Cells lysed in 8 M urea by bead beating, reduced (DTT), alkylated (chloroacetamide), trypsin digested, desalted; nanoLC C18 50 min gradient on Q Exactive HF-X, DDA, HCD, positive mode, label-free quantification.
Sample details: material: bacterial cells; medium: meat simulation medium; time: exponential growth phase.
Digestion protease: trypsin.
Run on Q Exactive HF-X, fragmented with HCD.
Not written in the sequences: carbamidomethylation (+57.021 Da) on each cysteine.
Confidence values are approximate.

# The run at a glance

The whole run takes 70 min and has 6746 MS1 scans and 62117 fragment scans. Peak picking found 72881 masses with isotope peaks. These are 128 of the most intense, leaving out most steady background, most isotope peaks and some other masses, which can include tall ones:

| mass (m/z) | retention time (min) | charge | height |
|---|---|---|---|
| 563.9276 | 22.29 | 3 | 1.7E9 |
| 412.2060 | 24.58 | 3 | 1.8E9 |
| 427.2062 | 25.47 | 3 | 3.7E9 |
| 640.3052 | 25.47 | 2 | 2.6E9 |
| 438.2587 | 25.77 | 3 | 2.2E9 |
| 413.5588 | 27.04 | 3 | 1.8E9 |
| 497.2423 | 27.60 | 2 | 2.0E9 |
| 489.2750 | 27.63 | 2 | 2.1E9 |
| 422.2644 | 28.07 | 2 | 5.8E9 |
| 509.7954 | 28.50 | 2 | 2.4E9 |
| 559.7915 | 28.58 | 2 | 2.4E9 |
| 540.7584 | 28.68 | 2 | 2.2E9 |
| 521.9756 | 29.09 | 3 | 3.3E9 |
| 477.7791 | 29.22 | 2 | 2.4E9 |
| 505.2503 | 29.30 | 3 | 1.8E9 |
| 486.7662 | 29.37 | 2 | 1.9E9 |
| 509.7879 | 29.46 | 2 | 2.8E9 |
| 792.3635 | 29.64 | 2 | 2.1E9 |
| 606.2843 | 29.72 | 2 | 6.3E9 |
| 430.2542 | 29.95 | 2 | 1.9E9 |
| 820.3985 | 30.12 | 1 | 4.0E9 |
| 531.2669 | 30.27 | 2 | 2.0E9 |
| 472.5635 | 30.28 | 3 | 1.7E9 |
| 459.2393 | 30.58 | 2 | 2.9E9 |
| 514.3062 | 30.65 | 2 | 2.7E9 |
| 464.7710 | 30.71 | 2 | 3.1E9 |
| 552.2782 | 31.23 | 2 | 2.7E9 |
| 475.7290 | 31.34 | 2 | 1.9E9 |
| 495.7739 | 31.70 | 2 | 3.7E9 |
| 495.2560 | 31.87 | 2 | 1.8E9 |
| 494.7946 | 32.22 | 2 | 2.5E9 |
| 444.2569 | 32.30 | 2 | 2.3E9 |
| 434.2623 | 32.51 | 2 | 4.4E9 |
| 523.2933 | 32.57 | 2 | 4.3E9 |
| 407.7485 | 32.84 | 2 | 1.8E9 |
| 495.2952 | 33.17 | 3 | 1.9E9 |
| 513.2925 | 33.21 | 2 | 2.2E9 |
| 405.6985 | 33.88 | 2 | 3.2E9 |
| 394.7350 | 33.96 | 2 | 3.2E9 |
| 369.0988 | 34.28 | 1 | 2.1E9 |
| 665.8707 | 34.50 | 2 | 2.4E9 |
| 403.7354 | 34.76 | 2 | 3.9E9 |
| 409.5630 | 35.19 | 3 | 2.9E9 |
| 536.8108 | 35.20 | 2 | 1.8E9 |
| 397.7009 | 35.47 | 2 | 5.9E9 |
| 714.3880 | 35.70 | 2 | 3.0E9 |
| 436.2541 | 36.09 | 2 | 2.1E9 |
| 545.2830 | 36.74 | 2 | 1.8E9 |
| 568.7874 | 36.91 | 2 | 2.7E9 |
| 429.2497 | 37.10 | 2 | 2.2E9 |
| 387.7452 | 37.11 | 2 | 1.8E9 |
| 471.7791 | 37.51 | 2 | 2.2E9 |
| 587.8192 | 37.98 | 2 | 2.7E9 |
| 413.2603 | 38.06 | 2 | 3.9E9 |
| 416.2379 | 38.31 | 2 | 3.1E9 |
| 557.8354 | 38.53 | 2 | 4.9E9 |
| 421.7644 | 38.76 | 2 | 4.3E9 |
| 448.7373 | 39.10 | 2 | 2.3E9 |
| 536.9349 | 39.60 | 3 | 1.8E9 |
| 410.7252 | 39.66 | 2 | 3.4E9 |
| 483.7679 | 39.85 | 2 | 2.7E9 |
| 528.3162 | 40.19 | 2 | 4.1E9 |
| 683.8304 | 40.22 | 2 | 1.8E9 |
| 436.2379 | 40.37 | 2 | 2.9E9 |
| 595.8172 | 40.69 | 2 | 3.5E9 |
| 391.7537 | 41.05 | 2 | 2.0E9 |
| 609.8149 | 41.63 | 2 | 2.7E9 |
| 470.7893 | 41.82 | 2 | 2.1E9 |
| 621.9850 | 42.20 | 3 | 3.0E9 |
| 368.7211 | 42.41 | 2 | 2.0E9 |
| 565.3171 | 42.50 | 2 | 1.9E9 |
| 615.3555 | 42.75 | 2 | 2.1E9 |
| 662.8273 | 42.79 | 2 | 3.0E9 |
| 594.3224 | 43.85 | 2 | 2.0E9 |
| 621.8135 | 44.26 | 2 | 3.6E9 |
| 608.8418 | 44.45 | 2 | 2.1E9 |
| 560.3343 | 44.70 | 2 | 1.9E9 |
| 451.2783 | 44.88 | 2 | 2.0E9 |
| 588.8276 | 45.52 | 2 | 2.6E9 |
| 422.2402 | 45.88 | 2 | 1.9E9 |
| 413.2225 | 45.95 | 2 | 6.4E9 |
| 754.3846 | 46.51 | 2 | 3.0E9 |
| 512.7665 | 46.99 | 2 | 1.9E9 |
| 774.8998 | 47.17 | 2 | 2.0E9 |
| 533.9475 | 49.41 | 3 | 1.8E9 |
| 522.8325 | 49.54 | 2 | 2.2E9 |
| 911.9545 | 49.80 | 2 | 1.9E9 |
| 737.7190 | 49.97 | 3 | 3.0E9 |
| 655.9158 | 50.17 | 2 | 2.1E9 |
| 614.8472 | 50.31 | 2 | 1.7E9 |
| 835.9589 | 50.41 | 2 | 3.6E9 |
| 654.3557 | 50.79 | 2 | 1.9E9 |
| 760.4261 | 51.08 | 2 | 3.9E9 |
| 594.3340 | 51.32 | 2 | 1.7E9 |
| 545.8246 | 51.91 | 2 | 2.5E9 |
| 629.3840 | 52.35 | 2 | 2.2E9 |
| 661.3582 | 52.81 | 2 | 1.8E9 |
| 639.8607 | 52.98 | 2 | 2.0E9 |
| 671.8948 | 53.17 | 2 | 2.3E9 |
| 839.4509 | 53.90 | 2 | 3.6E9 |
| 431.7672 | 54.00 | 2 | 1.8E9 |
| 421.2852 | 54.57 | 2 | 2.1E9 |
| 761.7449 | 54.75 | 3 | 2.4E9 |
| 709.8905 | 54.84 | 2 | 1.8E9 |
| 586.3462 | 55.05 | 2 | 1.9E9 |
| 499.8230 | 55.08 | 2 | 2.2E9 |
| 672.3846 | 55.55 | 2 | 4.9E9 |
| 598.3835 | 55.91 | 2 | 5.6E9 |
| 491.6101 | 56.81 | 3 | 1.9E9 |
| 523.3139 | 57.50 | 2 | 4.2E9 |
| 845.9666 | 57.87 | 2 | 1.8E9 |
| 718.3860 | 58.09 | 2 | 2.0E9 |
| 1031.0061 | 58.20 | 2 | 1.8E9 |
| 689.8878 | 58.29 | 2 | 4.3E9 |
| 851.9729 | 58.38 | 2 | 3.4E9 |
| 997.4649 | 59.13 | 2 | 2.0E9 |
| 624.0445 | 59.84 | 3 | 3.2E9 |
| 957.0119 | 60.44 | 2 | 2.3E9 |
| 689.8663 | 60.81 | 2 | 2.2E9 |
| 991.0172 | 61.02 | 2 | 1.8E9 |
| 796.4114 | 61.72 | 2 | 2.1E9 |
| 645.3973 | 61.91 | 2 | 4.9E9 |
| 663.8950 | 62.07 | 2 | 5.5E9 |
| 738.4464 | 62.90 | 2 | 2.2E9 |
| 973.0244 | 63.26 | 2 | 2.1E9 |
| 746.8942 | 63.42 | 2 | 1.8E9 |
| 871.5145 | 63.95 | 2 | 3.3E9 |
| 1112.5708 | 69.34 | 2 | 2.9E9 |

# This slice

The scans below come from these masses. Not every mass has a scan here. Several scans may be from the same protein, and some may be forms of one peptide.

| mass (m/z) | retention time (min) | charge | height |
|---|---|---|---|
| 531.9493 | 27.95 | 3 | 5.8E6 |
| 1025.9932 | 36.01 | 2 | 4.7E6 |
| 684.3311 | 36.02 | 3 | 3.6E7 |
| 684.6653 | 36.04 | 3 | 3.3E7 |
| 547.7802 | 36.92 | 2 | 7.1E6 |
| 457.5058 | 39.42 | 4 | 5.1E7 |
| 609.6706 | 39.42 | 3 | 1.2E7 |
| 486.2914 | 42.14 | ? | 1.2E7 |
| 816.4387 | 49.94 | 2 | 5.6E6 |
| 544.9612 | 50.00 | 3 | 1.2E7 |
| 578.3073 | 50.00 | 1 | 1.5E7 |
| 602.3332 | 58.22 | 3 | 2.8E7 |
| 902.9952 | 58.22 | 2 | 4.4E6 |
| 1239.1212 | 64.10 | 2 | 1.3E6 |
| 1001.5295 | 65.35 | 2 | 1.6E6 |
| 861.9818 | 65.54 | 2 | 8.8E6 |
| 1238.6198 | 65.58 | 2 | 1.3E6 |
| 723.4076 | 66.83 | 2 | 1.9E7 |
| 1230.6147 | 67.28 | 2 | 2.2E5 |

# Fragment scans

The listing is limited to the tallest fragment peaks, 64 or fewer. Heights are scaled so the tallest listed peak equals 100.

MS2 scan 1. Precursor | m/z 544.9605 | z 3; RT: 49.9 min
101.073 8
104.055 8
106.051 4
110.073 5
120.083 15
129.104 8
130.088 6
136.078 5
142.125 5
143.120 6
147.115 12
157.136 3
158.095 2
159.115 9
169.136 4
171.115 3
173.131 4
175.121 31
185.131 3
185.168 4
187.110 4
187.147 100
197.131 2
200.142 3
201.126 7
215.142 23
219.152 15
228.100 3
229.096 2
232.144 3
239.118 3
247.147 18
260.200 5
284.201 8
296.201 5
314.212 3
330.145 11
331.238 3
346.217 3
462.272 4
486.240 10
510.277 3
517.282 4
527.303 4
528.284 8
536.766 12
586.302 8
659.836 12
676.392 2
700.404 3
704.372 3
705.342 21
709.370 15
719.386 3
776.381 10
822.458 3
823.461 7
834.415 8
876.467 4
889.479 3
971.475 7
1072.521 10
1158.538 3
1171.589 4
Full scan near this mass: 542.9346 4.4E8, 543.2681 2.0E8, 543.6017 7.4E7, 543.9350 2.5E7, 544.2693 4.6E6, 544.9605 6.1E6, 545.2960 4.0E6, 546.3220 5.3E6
Peptide: TIVFVTHDMQEALK selected as M+1, confident, 99%
Source protein: ABC-type quaternary amine transporter (CKN69_05370, A0A7Z8CZT2)
Identified fragments:
mz,ion
101.073,imm. Q
104.055,imm. M
110.073,imm. H
120.083,imm. F
129.104,y1-18
130.088,y1-17
147.115,y1
157.136,int AL-28
173.131,int VT-28
185.131,int AL
187.147,a2
197.131,b2-18
201.126,int VT
215.142,b2
219.152,int VF-28
239.118,int TH
247.147,int VF
260.200,y2
296.201,b3-18
314.212,b3
331.238,y3
346.217,int VFV
486.240,y8^2
536.766,y9^2
586.302,y10^2
659.836,y11^2
709.370,y12^2
719.386,y6
834.415,y7
971.475,y8
1072.521,y9
1171.589,y10

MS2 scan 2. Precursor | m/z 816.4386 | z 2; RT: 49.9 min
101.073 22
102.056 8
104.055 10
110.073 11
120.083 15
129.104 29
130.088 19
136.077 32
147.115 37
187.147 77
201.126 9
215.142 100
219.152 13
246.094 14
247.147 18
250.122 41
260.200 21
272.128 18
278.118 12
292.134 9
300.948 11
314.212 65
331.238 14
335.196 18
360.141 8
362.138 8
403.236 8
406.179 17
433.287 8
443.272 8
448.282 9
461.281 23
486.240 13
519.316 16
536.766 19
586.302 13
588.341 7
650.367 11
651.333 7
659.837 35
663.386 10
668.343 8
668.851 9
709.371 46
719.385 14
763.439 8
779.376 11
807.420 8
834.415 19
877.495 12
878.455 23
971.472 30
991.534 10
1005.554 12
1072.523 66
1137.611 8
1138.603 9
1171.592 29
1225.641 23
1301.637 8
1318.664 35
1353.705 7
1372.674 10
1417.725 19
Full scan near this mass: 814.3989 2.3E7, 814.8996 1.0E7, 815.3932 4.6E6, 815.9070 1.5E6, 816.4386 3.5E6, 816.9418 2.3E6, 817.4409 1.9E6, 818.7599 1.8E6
Peptide: TIVFVTHDMQEALK, confident, 99%
Source protein: ABC-type quaternary amine transporter (CKN69_05370, A0A7Z8CZT2)
Identified fragments:
mz,ion
101.073,imm. Q
102.056,imm. E
104.055,imm. M
110.073,imm. H
120.083,imm. F
129.104,y1-18
130.088,y1-17
147.115,y1
187.147,a2
201.126,int VT
215.142,b2
219.152,int VF-28
247.147,int VF
260.200,y2
314.212,b3
331.238,y3
433.287,a4
443.272,b4-18
461.281,b4
486.240,y8^2
536.766,y9^2
586.302,y10^2
588.341,y5
659.837,y11^2
709.371,y12^2
719.385,y6
834.415,y7
971.472,y8
1072.523,y9
1171.592,y10
1301.637,b11
1318.664,y11
1372.674,b12
1417.725,y12
Likely also present: NYQGYQNLMALSTK [z=2] - b2 278.118, y3 335.196, b3 406.179, y4 448.282, y6 650.367, y8 877.495, y9 1005.554, y11 1225.641, y12 1353.705

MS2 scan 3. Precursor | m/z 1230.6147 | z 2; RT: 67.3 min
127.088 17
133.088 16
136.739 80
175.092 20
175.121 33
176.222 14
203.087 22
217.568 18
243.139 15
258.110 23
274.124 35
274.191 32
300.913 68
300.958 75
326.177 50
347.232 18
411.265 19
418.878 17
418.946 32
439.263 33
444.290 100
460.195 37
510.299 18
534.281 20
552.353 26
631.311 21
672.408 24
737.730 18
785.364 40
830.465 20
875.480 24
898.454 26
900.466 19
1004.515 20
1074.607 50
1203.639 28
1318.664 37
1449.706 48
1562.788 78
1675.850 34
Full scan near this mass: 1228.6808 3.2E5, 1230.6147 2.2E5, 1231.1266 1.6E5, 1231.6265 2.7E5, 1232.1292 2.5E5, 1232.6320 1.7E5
Peptide: AMAADPDIILMDEPFSALDPISK, fairly confident, 90%
Source protein: ABC-type quaternary amine transporter (CKN69_05370, A0A7Z8CZT2)
Identified fragments:
mz,ion
175.092,a2
203.087,b2
258.110,int AAD
274.124,b3
326.177,int PDI
347.232,y3
444.290,y4
460.195,b5
631.311,int PFSALD
785.364,b8
830.465,y8
1203.639,y11
1318.664,y12
1449.706,y13
1562.788,y14

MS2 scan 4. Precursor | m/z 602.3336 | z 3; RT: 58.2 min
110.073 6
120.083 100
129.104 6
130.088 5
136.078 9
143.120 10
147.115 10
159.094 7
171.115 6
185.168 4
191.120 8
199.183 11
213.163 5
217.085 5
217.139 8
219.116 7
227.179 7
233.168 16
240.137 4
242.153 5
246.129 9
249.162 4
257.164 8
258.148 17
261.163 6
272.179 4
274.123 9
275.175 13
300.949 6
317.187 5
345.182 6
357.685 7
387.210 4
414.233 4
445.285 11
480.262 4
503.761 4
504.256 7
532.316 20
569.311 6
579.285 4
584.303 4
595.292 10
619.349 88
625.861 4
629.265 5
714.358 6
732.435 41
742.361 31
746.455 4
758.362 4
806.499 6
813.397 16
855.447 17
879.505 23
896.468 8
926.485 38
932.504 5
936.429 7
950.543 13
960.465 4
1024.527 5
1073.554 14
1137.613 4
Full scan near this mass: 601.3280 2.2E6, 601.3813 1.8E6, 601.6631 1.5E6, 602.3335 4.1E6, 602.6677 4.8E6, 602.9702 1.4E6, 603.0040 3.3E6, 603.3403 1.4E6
Peptide: ITHQDFLAFLSSGIQK, confident, 99%
Source protein: ABC-type quaternary amine transporter (CKN69_05370, A0A7Z8CZT2)
Identified fragments:
mz,ion
110.073,imm. H
120.083,imm. F
129.104,y1-18
130.088,y1-17
143.120,int GI-28
147.115,y1
171.115,int GI
191.120,int AF-28
219.116,int AF
233.168,int FL-28
242.153,int IQ
257.164,y2-18
258.148,y2-17
261.163,int FL
275.175,y2
345.182,int LSSG
445.285,y4
480.262,b4
504.256,int QDFL
532.316,y5
595.292,b5
619.349,y6
732.435,y7
742.361,b6
855.447,b7
879.505,y8
926.485,b8
950.543,y9
1073.554,b9

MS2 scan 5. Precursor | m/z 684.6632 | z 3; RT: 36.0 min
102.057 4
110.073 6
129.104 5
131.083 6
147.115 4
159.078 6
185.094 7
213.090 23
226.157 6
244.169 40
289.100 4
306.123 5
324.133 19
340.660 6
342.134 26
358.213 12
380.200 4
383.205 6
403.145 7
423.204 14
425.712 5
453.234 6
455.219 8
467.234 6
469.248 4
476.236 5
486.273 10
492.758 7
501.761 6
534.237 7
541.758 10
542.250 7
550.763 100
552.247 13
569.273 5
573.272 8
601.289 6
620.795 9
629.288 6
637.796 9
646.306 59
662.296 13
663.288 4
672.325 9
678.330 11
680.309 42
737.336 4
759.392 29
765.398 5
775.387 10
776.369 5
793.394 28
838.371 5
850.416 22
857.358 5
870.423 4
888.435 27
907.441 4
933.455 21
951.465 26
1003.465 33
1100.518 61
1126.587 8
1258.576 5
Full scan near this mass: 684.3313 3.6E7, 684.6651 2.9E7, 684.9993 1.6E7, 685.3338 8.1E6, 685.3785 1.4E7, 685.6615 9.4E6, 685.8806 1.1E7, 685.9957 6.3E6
Peptide: EGHVEQIGTPDEICQNPK selected as M+1, confident, 99%
Source protein: ABC-type quaternary amine transporter (CKN69_05370, A0A7Z8CZT2)
Identified fragments:
mz,ion
102.057,a1
110.073,imm. H
129.104,y1-18
147.115,y1
159.078,a2
185.094,int PD-28
213.090,int PD
226.157,y2-18
244.169,y2
289.100,int CQ
306.123,b3-18
324.133,b3
340.660,b6^2
342.134,int PDE
358.213,y3
380.200,y6^2
403.145,int CQN
423.204,b4
425.712,b8^2
455.219,int PDEI
467.234,b9-18^2
469.248,y4-17
476.236,b9^2
486.273,y4
534.237,b5-18
541.758,y9-18^2
542.250,y9-17^2
550.763,y9^2
552.247,b5
573.272,b11-18^2
601.289,y10^2
620.795,y11-18^2
637.796,b12-18^2
646.306,y5
662.296,b6-18
663.288,b6-17
678.330,prec-18^3
680.309,b6
759.392,y6
765.398,a7
775.387,b7-18
776.369,b7-17
793.394,b7
850.416,b8
870.423,y7-18
888.435,y7
933.455,b9-18
951.465,b9
1003.465,y8
1100.518,y9

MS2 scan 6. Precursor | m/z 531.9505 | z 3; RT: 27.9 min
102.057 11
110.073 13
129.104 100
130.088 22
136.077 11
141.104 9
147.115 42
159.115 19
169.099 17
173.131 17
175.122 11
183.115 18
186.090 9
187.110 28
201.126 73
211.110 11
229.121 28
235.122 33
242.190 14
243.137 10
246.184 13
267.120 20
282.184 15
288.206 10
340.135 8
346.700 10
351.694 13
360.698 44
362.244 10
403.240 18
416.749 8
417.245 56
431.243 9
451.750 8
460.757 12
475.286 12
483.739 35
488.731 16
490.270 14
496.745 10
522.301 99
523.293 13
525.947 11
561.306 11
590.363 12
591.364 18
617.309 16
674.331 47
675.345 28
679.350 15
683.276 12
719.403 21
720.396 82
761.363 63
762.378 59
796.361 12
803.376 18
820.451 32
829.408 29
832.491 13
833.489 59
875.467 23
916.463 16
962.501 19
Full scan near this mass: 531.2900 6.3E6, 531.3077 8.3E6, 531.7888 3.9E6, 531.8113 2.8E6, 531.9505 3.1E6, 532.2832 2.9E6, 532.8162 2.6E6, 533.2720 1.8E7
Peptide: HRLPSELSGGEQQR, fairly confident, 90%
Source protein: ABC-type quaternary amine transporter (CKN69_05370, A0A7Z8CZT2)
Identified fragments:
mz,ion
102.057,imm. E
110.073,imm. H
175.122,y1
351.694,b6-18^2
360.698,b6^2
417.245,b7^2
431.243,y3
451.750,b8-18^2
460.757,b8^2
525.947,prec-18^3
617.309,y5
674.331,y6
720.396,b6
761.363,y7

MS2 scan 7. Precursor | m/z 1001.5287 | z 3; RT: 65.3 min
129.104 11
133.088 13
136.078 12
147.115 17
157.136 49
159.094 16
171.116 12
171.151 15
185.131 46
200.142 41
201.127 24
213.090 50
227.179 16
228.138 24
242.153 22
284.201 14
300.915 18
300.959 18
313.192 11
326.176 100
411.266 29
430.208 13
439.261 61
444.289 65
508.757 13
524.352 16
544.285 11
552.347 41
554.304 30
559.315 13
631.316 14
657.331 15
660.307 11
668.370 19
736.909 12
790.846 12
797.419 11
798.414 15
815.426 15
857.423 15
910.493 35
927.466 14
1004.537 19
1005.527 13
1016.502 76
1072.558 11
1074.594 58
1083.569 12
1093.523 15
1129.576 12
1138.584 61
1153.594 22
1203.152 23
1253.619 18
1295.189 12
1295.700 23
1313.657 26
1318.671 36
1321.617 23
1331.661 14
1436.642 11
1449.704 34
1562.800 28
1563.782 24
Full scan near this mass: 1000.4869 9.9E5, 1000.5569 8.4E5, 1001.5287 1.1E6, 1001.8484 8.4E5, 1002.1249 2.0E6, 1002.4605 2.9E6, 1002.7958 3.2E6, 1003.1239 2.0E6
Peptide: VGVLRAM[+15.9949]AADPDIILMDEPFSALDPISK selected as M+2, fairly confident, 85% or another sequence or form, doubtful, 15%
Source protein: ABC-type quaternary amine transporter (CKN69_05370, A0A7Z8CZT2)
Identified fragments:
mz,ion
129.104,a2
147.115,y1
444.289,y4
559.315,y5
1074.594,y10
1129.576,b21^2
1318.671,y12
1449.704,y13
1562.800,y14

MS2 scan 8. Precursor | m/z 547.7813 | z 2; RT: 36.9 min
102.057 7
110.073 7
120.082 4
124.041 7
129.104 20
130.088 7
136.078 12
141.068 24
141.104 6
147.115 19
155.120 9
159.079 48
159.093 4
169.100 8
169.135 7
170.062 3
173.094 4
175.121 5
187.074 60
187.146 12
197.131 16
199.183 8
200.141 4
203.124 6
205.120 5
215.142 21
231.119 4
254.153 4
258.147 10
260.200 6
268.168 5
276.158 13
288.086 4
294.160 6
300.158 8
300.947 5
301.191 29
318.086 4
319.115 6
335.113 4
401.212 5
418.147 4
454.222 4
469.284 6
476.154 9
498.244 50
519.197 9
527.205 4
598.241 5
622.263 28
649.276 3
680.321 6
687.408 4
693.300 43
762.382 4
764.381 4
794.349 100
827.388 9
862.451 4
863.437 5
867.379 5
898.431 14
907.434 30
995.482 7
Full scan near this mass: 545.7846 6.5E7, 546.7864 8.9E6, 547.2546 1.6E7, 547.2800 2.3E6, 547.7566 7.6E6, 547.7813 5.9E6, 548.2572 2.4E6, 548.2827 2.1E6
Peptide: none found

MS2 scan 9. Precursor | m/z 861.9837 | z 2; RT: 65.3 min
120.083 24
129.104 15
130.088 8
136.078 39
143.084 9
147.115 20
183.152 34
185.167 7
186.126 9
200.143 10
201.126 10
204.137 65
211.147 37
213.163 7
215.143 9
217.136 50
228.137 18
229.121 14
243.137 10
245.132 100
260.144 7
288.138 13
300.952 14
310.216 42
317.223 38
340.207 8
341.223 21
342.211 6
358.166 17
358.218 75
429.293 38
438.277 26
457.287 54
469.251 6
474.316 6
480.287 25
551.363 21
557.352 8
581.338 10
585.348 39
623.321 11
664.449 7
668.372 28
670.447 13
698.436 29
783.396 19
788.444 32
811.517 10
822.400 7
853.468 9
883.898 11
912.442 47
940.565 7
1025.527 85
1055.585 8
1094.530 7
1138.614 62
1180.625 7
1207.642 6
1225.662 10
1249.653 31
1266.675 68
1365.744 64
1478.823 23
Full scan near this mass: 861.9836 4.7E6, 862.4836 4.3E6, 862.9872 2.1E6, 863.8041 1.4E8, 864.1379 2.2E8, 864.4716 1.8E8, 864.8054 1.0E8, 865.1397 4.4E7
Peptide: FPIVQIIEDSTYLGK, confident, 99%
Source protein: ABC-type quaternary amine transporter (CKN69_05370, A0A7Z8CZT2)
Identified fragments:
mz,ion
120.083,imm. F
129.104,y1-18
130.088,y1-17
136.078,imm. Y
147.115,y1
183.152,int PI-28
185.167,int IV-28
186.126,y2-18
200.143,int VQ-28
204.137,y2
211.147,int PI
213.163,int IV
215.143,int IE-28
217.136,a2
228.137,int VQ
243.137,int IE
245.132,b2
310.216,int PIV
317.223,y3
340.207,b3-18
341.223,int IVQ
358.166,int IED
358.218,b3
429.293,a4
438.277,int PIVQ
457.287,b4
480.287,y4
551.363,int PIVQI
557.352,a5
581.338,y5
585.348,b5
664.449,int PIVQII
668.372,y6
698.436,b6
783.396,y7
788.444,y14^2
811.517,b7
853.468,prec-17^2
912.442,y8
940.565,b8
1025.527,y9
1055.585,b9
1138.614,y10
1225.662,b11-18
1249.653,y11-17
1266.675,y11
1365.744,y12
1478.823,y13

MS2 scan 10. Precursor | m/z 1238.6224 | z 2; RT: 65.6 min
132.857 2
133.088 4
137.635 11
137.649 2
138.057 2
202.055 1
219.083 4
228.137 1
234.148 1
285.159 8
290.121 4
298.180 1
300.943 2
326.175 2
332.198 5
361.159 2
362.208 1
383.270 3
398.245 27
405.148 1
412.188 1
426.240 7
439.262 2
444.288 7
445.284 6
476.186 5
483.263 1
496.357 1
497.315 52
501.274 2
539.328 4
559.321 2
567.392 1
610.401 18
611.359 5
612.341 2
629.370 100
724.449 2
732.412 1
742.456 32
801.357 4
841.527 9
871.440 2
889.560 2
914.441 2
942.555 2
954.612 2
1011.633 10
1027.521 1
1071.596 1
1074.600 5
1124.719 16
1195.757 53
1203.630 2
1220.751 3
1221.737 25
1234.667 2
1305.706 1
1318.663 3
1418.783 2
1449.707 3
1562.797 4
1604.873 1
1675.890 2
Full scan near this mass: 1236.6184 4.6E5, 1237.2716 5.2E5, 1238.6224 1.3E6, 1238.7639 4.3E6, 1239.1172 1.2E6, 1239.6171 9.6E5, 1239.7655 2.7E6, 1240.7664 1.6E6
Compared with scan 3, the neutral mass is about 16.02 Da heavier. The peaks in common include that scan's y4, y11, y12, y13 and y14.
Peptide: AM[+15.9949]AADPDIILMDEPFSALDPISK, fairly confident, 90%
Source protein: ABC-type quaternary amine transporter (CKN69_05370, A0A7Z8CZT2)
Identified fragments:
mz,ion
219.083,b2
234.148,y2
290.121,b3
361.159,b4
412.188,b5-64
444.288,y4
476.186,b5
559.321,y5
801.357,b8
914.441,b9
1027.521,b10
1074.600,y10
1203.630,y11
1318.663,y12
1449.707,y13
1562.797,y14
1675.890,y15
Likely also present: GLSAEQVSVSVLAYEPIWAIGTGK [z=2] - y4 362.208, y7 732.412, y9 942.555, y10 1071.596, y11 1234.667, y12 1305.706, y13 1418.783

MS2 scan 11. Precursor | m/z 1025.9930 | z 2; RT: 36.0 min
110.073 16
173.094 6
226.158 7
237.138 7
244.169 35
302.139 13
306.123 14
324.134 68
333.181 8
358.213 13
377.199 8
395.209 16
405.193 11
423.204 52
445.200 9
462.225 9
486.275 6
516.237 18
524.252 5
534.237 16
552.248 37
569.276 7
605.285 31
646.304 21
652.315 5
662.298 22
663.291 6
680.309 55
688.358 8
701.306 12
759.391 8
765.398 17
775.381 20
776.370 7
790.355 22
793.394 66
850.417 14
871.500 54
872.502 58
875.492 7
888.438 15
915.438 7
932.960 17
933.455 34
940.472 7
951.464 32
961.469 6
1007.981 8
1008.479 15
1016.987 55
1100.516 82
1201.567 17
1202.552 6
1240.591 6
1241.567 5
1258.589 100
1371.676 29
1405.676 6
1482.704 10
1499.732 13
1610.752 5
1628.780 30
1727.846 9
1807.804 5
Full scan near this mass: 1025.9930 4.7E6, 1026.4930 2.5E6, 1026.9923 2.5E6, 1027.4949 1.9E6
Peptide: EGHVEQIGTPDEICQNPK, confident, 99%
Source protein: ABC-type quaternary amine transporter (CKN69_05370, A0A7Z8CZT2)
Identified fragments:
mz,ion
110.073,imm. H
226.158,y2-18
237.138,int HV
244.169,y2
306.123,b3-18
324.134,b3
358.213,y3
395.209,a4
405.193,b4-18
423.204,b4
486.275,y4
524.252,a5
534.237,b5-18
552.248,b5
646.304,y5
652.315,a6
662.298,b6-18
680.309,b6
759.391,y6
765.398,a7
775.381,b7-18
776.370,b7-17
793.394,b7
850.417,b8
888.438,y7
932.960,y16^2
933.455,b9-18
951.464,b9
961.469,y17^2
1016.987,prec-18^2
1100.516,y9
1201.567,y10
1241.567,y11-17
1258.589,y11
1371.676,y12
1405.676,b13
1482.704,y13-17
1499.732,y13
1628.780,y14
1727.846,y15
1807.804,b16

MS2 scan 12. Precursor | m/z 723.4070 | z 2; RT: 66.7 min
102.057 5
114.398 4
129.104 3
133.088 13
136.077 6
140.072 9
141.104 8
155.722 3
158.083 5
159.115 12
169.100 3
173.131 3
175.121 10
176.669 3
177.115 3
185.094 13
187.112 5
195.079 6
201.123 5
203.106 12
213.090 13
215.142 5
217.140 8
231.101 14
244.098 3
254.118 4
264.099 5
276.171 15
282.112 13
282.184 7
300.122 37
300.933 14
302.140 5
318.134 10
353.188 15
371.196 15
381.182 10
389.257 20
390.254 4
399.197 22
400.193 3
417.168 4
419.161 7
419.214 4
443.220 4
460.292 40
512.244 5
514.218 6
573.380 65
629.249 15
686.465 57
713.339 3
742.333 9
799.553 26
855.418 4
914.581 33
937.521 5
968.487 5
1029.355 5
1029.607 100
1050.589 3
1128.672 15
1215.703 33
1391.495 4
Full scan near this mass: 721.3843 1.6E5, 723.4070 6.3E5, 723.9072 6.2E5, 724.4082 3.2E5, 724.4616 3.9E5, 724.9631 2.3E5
Peptide: ETSVDDLILALTR, confident, 99%
Source protein: ABC-type quaternary amine transporter (CKN69_05370, A0A7Z8CZT2)
Identified fragments:
mz,ion
102.057,a1
159.115,int SV-28
169.100,int SV-18
175.121,y1
187.112,int SV
203.106,a2
213.090,b2-18
215.142,int LT
231.101,b2
276.171,y2
300.122,b3-18
302.140,int SVD
318.134,b3
389.257,y3
399.197,b4-18
417.168,int SVDD
443.220,int VDDL
460.292,y4
514.218,b5-18
573.380,y5
629.249,b6-18
686.465,y6
742.333,b7-18
799.553,y7
855.418,b8-18
914.581,y8
1029.607,y9
1128.672,y10
1215.703,y11

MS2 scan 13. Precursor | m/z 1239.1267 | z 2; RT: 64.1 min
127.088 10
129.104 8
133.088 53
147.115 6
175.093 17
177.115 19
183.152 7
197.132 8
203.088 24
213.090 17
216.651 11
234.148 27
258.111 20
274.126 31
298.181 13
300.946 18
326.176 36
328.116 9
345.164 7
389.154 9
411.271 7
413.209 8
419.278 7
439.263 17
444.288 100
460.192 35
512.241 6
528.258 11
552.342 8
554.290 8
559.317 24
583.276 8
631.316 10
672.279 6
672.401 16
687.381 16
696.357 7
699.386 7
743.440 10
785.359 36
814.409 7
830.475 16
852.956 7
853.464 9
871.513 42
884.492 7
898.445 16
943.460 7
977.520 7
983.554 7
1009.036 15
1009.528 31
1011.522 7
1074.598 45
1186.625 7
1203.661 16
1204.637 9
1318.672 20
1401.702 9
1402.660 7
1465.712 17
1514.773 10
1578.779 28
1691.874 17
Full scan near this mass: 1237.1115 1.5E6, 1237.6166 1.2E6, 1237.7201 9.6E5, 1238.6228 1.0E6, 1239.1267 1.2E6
Peptide: AMAADPDIILM[+15.9949]DEPFSALDPISK selected as M+1, confident, 99%
Source protein: ABC-type quaternary amine transporter (CKN69_05370, A0A7Z8CZT2)
Identified fragments:
mz,ion
129.104,y1-18
147.115,y1
175.093,a2
203.088,b2
213.090,int DP
234.148,y2
258.111,int AAD
274.126,b3
298.181,int PIS
326.176,int PDI
328.116,int DPD
345.164,b4
389.154,int MAAD
413.209,int DPIS
439.263,int PDII
444.288,y4
460.192,b5
552.342,int PDIIL
559.317,y5
631.316,int PFSALD
672.279,b7
672.401,y6
699.386,int PDIILM[+15.9949]
743.440,y7
785.359,b8
830.475,y8
898.445,b9
1009.036,y18^2
1011.522,b10
1074.598,y10
1186.625,y11-17
1318.672,y12
1401.702,y13-64
1465.712,y13
1578.779,y14
1691.874,y15

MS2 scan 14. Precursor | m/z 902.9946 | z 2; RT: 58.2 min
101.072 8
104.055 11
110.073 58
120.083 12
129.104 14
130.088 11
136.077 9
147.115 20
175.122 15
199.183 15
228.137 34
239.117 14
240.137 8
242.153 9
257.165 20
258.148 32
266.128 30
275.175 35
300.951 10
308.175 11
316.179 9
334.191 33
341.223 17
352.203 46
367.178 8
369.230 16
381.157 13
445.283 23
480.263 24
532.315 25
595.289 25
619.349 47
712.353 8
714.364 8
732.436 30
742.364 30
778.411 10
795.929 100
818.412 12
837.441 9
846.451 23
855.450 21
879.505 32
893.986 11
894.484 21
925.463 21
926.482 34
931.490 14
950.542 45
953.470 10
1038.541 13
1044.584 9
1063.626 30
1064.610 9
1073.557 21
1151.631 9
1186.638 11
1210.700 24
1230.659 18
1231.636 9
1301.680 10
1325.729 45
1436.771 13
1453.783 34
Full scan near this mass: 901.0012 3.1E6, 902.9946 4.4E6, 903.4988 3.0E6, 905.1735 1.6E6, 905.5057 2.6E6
Same neutral mass as scan 4, at another charge and at about the same time. Recurring here: scan 4's y1, y2, y4, y5, y6, y7, y8 and y9.
Peptide: ITHQDFLAFLSSGIQK, confident, 99%
Source protein: ABC-type quaternary amine transporter (CKN69_05370, A0A7Z8CZT2)
Identified fragments:
mz,ion
101.072,imm. Q
110.073,imm. H
120.083,imm. F
129.104,y1-18
130.088,y1-17
147.115,y1
239.117,int TH
242.153,int IQ
257.165,y2-18
258.148,y2-17
266.128,int HQ
275.175,y2
334.191,b3-18
352.203,b3
367.178,int THQ
381.157,int HQD
445.283,y4
480.263,b4
532.315,y5
595.289,b5
619.349,y6
714.364,a6
732.436,y7
742.364,b6
795.929,y14^2
837.441,b7-18
846.451,y15^2
855.450,b7
879.505,y8
893.986,prec-18^2
894.484,prec-17^2
926.482,b8
950.542,y9
1063.626,y10
1073.557,b9
1186.638,b10
1210.700,y11
1325.729,y12
1436.771,y13-17
1453.783,y13

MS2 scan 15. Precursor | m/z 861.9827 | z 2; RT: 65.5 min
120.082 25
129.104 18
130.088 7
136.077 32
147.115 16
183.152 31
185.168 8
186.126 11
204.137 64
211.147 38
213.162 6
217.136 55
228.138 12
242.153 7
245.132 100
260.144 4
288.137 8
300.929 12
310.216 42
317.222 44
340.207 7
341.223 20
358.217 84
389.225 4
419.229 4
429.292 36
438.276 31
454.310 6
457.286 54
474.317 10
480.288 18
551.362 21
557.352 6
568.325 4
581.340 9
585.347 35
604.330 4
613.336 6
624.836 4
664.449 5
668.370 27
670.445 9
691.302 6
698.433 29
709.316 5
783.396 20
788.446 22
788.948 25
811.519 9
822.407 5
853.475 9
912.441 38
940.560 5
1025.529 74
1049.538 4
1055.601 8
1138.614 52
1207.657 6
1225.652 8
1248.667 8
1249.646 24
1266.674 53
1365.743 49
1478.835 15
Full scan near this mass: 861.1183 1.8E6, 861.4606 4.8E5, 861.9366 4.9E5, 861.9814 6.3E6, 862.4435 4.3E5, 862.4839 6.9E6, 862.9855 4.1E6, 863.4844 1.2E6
The same precursor as scan 9 and at about the same time. Shared peaks include that scan's y7, y8, y9, y10, y11, y12, y13 and y14^2.
Peptide: FPIVQIIEDSTYLGK, confident, 99%
Source protein: ABC-type quaternary amine transporter (CKN69_05370, A0A7Z8CZT2)
Identified fragments:
mz,ion
120.082,imm. F
129.104,y1-18
130.088,y1-17
136.077,imm. Y
147.115,y1
183.152,int PI-28
185.168,int IV-28
186.126,y2-18
204.137,y2
211.147,int PI
213.162,int IV
217.136,a2
228.138,int VQ
242.153,int QI
245.132,b2
310.216,int PIV
317.222,y3
340.207,b3-18
341.223,int IVQ
358.217,b3
429.292,a4
438.276,int PIVQ
454.310,int IVQI
457.286,b4
480.288,y4
551.362,int PIVQI
557.352,a5
568.325,b5-17
581.340,y5
585.347,b5
624.836,y11-18^2
664.449,int PIVQII
668.370,y6
698.433,b6
783.396,y7
788.446,y14^2
788.948,y14^2 isotope
811.519,b7
853.475,prec-17^2
912.441,y8
940.560,b8
1025.529,y9
1138.614,y10
1225.652,b11-18
1248.667,y11-18
1249.646,y11-17
1266.674,y11
1365.743,y12
1478.835,y13

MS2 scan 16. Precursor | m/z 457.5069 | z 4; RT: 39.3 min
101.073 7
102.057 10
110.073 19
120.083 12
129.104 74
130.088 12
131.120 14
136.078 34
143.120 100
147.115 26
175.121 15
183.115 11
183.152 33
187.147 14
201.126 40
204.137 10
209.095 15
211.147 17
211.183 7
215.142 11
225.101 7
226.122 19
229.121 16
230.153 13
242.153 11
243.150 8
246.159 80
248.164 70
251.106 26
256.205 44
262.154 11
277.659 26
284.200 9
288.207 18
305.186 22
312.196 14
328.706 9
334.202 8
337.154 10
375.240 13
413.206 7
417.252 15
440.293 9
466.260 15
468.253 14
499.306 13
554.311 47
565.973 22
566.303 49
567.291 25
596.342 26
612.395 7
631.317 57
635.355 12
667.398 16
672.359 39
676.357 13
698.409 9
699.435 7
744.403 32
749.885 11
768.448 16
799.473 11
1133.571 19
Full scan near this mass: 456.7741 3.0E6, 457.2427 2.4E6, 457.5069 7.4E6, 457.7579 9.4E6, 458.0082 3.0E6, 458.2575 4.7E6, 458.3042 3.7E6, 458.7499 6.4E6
Peptide: IQNKPISDYTIHELR, confident, 99%
Source protein: ABC-type quaternary amine transporter (CKN69_05370, A0A7Z8CZT2)
Identified fragments:
mz,ion
101.073,imm. Q
102.057,imm. E
110.073,imm. H
136.078,imm. Y
175.121,y1
242.153,b2
277.659,y4^2
288.207,y2
334.202,y5^2
413.206,int PISD
417.252,y3
466.260,y7^2
554.311,y4
567.291,y9^2
667.398,y5
672.359,y11^2
768.448,y6
1133.571,y9

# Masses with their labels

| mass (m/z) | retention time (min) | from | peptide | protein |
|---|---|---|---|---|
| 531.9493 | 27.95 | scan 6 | HRLPSELSGGEQQR | ABC-type quaternary amine transporter (A0A7Z8CZT2) |
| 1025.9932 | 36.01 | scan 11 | EGHVEQIGTPDEICQNPK | ABC-type quaternary amine transporter (A0A7Z8CZT2) |
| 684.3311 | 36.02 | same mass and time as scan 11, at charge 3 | EGHVEQIGTPDEICQNPK | ABC-type quaternary amine transporter (A0A7Z8CZT2) |
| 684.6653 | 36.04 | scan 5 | EGHVEQIGTPDEICQNPK selected as M+1 | ABC-type quaternary amine transporter (A0A7Z8CZT2) |
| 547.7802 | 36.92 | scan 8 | unassigned | - |
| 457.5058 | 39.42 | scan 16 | IQNKPISDYTIHELR | ABC-type quaternary amine transporter (A0A7Z8CZT2) |
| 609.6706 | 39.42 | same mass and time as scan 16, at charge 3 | IQNKPISDYTIHELR | ABC-type quaternary amine transporter (A0A7Z8CZT2) |
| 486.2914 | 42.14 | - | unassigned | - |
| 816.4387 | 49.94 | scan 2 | TIVFVTHDMQEALK | ABC-type quaternary amine transporter (A0A7Z8CZT2) |
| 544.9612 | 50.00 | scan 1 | TIVFVTHDMQEALK selected as M+1 | ABC-type quaternary amine transporter (A0A7Z8CZT2) |
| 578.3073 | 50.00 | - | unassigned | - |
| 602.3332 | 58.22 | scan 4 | ITHQDFLAFLSSGIQK | ABC-type quaternary amine transporter (A0A7Z8CZT2) |
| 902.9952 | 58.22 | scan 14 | ITHQDFLAFLSSGIQK | ABC-type quaternary amine transporter (A0A7Z8CZT2) |
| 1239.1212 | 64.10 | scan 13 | AMAADPDIILM[+15.9949]DEPFSALDPISK selected as M+1 | ABC-type quaternary amine transporter (A0A7Z8CZT2) |
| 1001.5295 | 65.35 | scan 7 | VGVLRAM[+15.9949]AADPDIILMDEPFSALDPISK selected as M+2 | ABC-type quaternary amine transporter (A0A7Z8CZT2) |
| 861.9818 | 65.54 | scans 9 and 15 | FPIVQIIEDSTYLGK | ABC-type quaternary amine transporter (A0A7Z8CZT2) |
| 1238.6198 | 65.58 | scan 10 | AM[+15.9949]AADPDIILMDEPFSALDPISK | ABC-type quaternary amine transporter (A0A7Z8CZT2) |
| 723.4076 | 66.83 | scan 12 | ETSVDDLILALTR | ABC-type quaternary amine transporter (A0A7Z8CZT2) |
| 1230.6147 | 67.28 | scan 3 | AMAADPDIILMDEPFSALDPISK | ABC-type quaternary amine transporter (A0A7Z8CZT2) |

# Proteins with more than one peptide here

- Scans 1, 2, 3, 4, 5, 6, 7, 9, 10, 11, 12, 13, 14, 15 and 16: 9 peptides of ABC-type quaternary amine transporter (CKN69_05370, A0A7Z8CZT2). These scans cover residues 61-75, 131-172, 189-202, 212-229 and 277-320 of its 324 residues.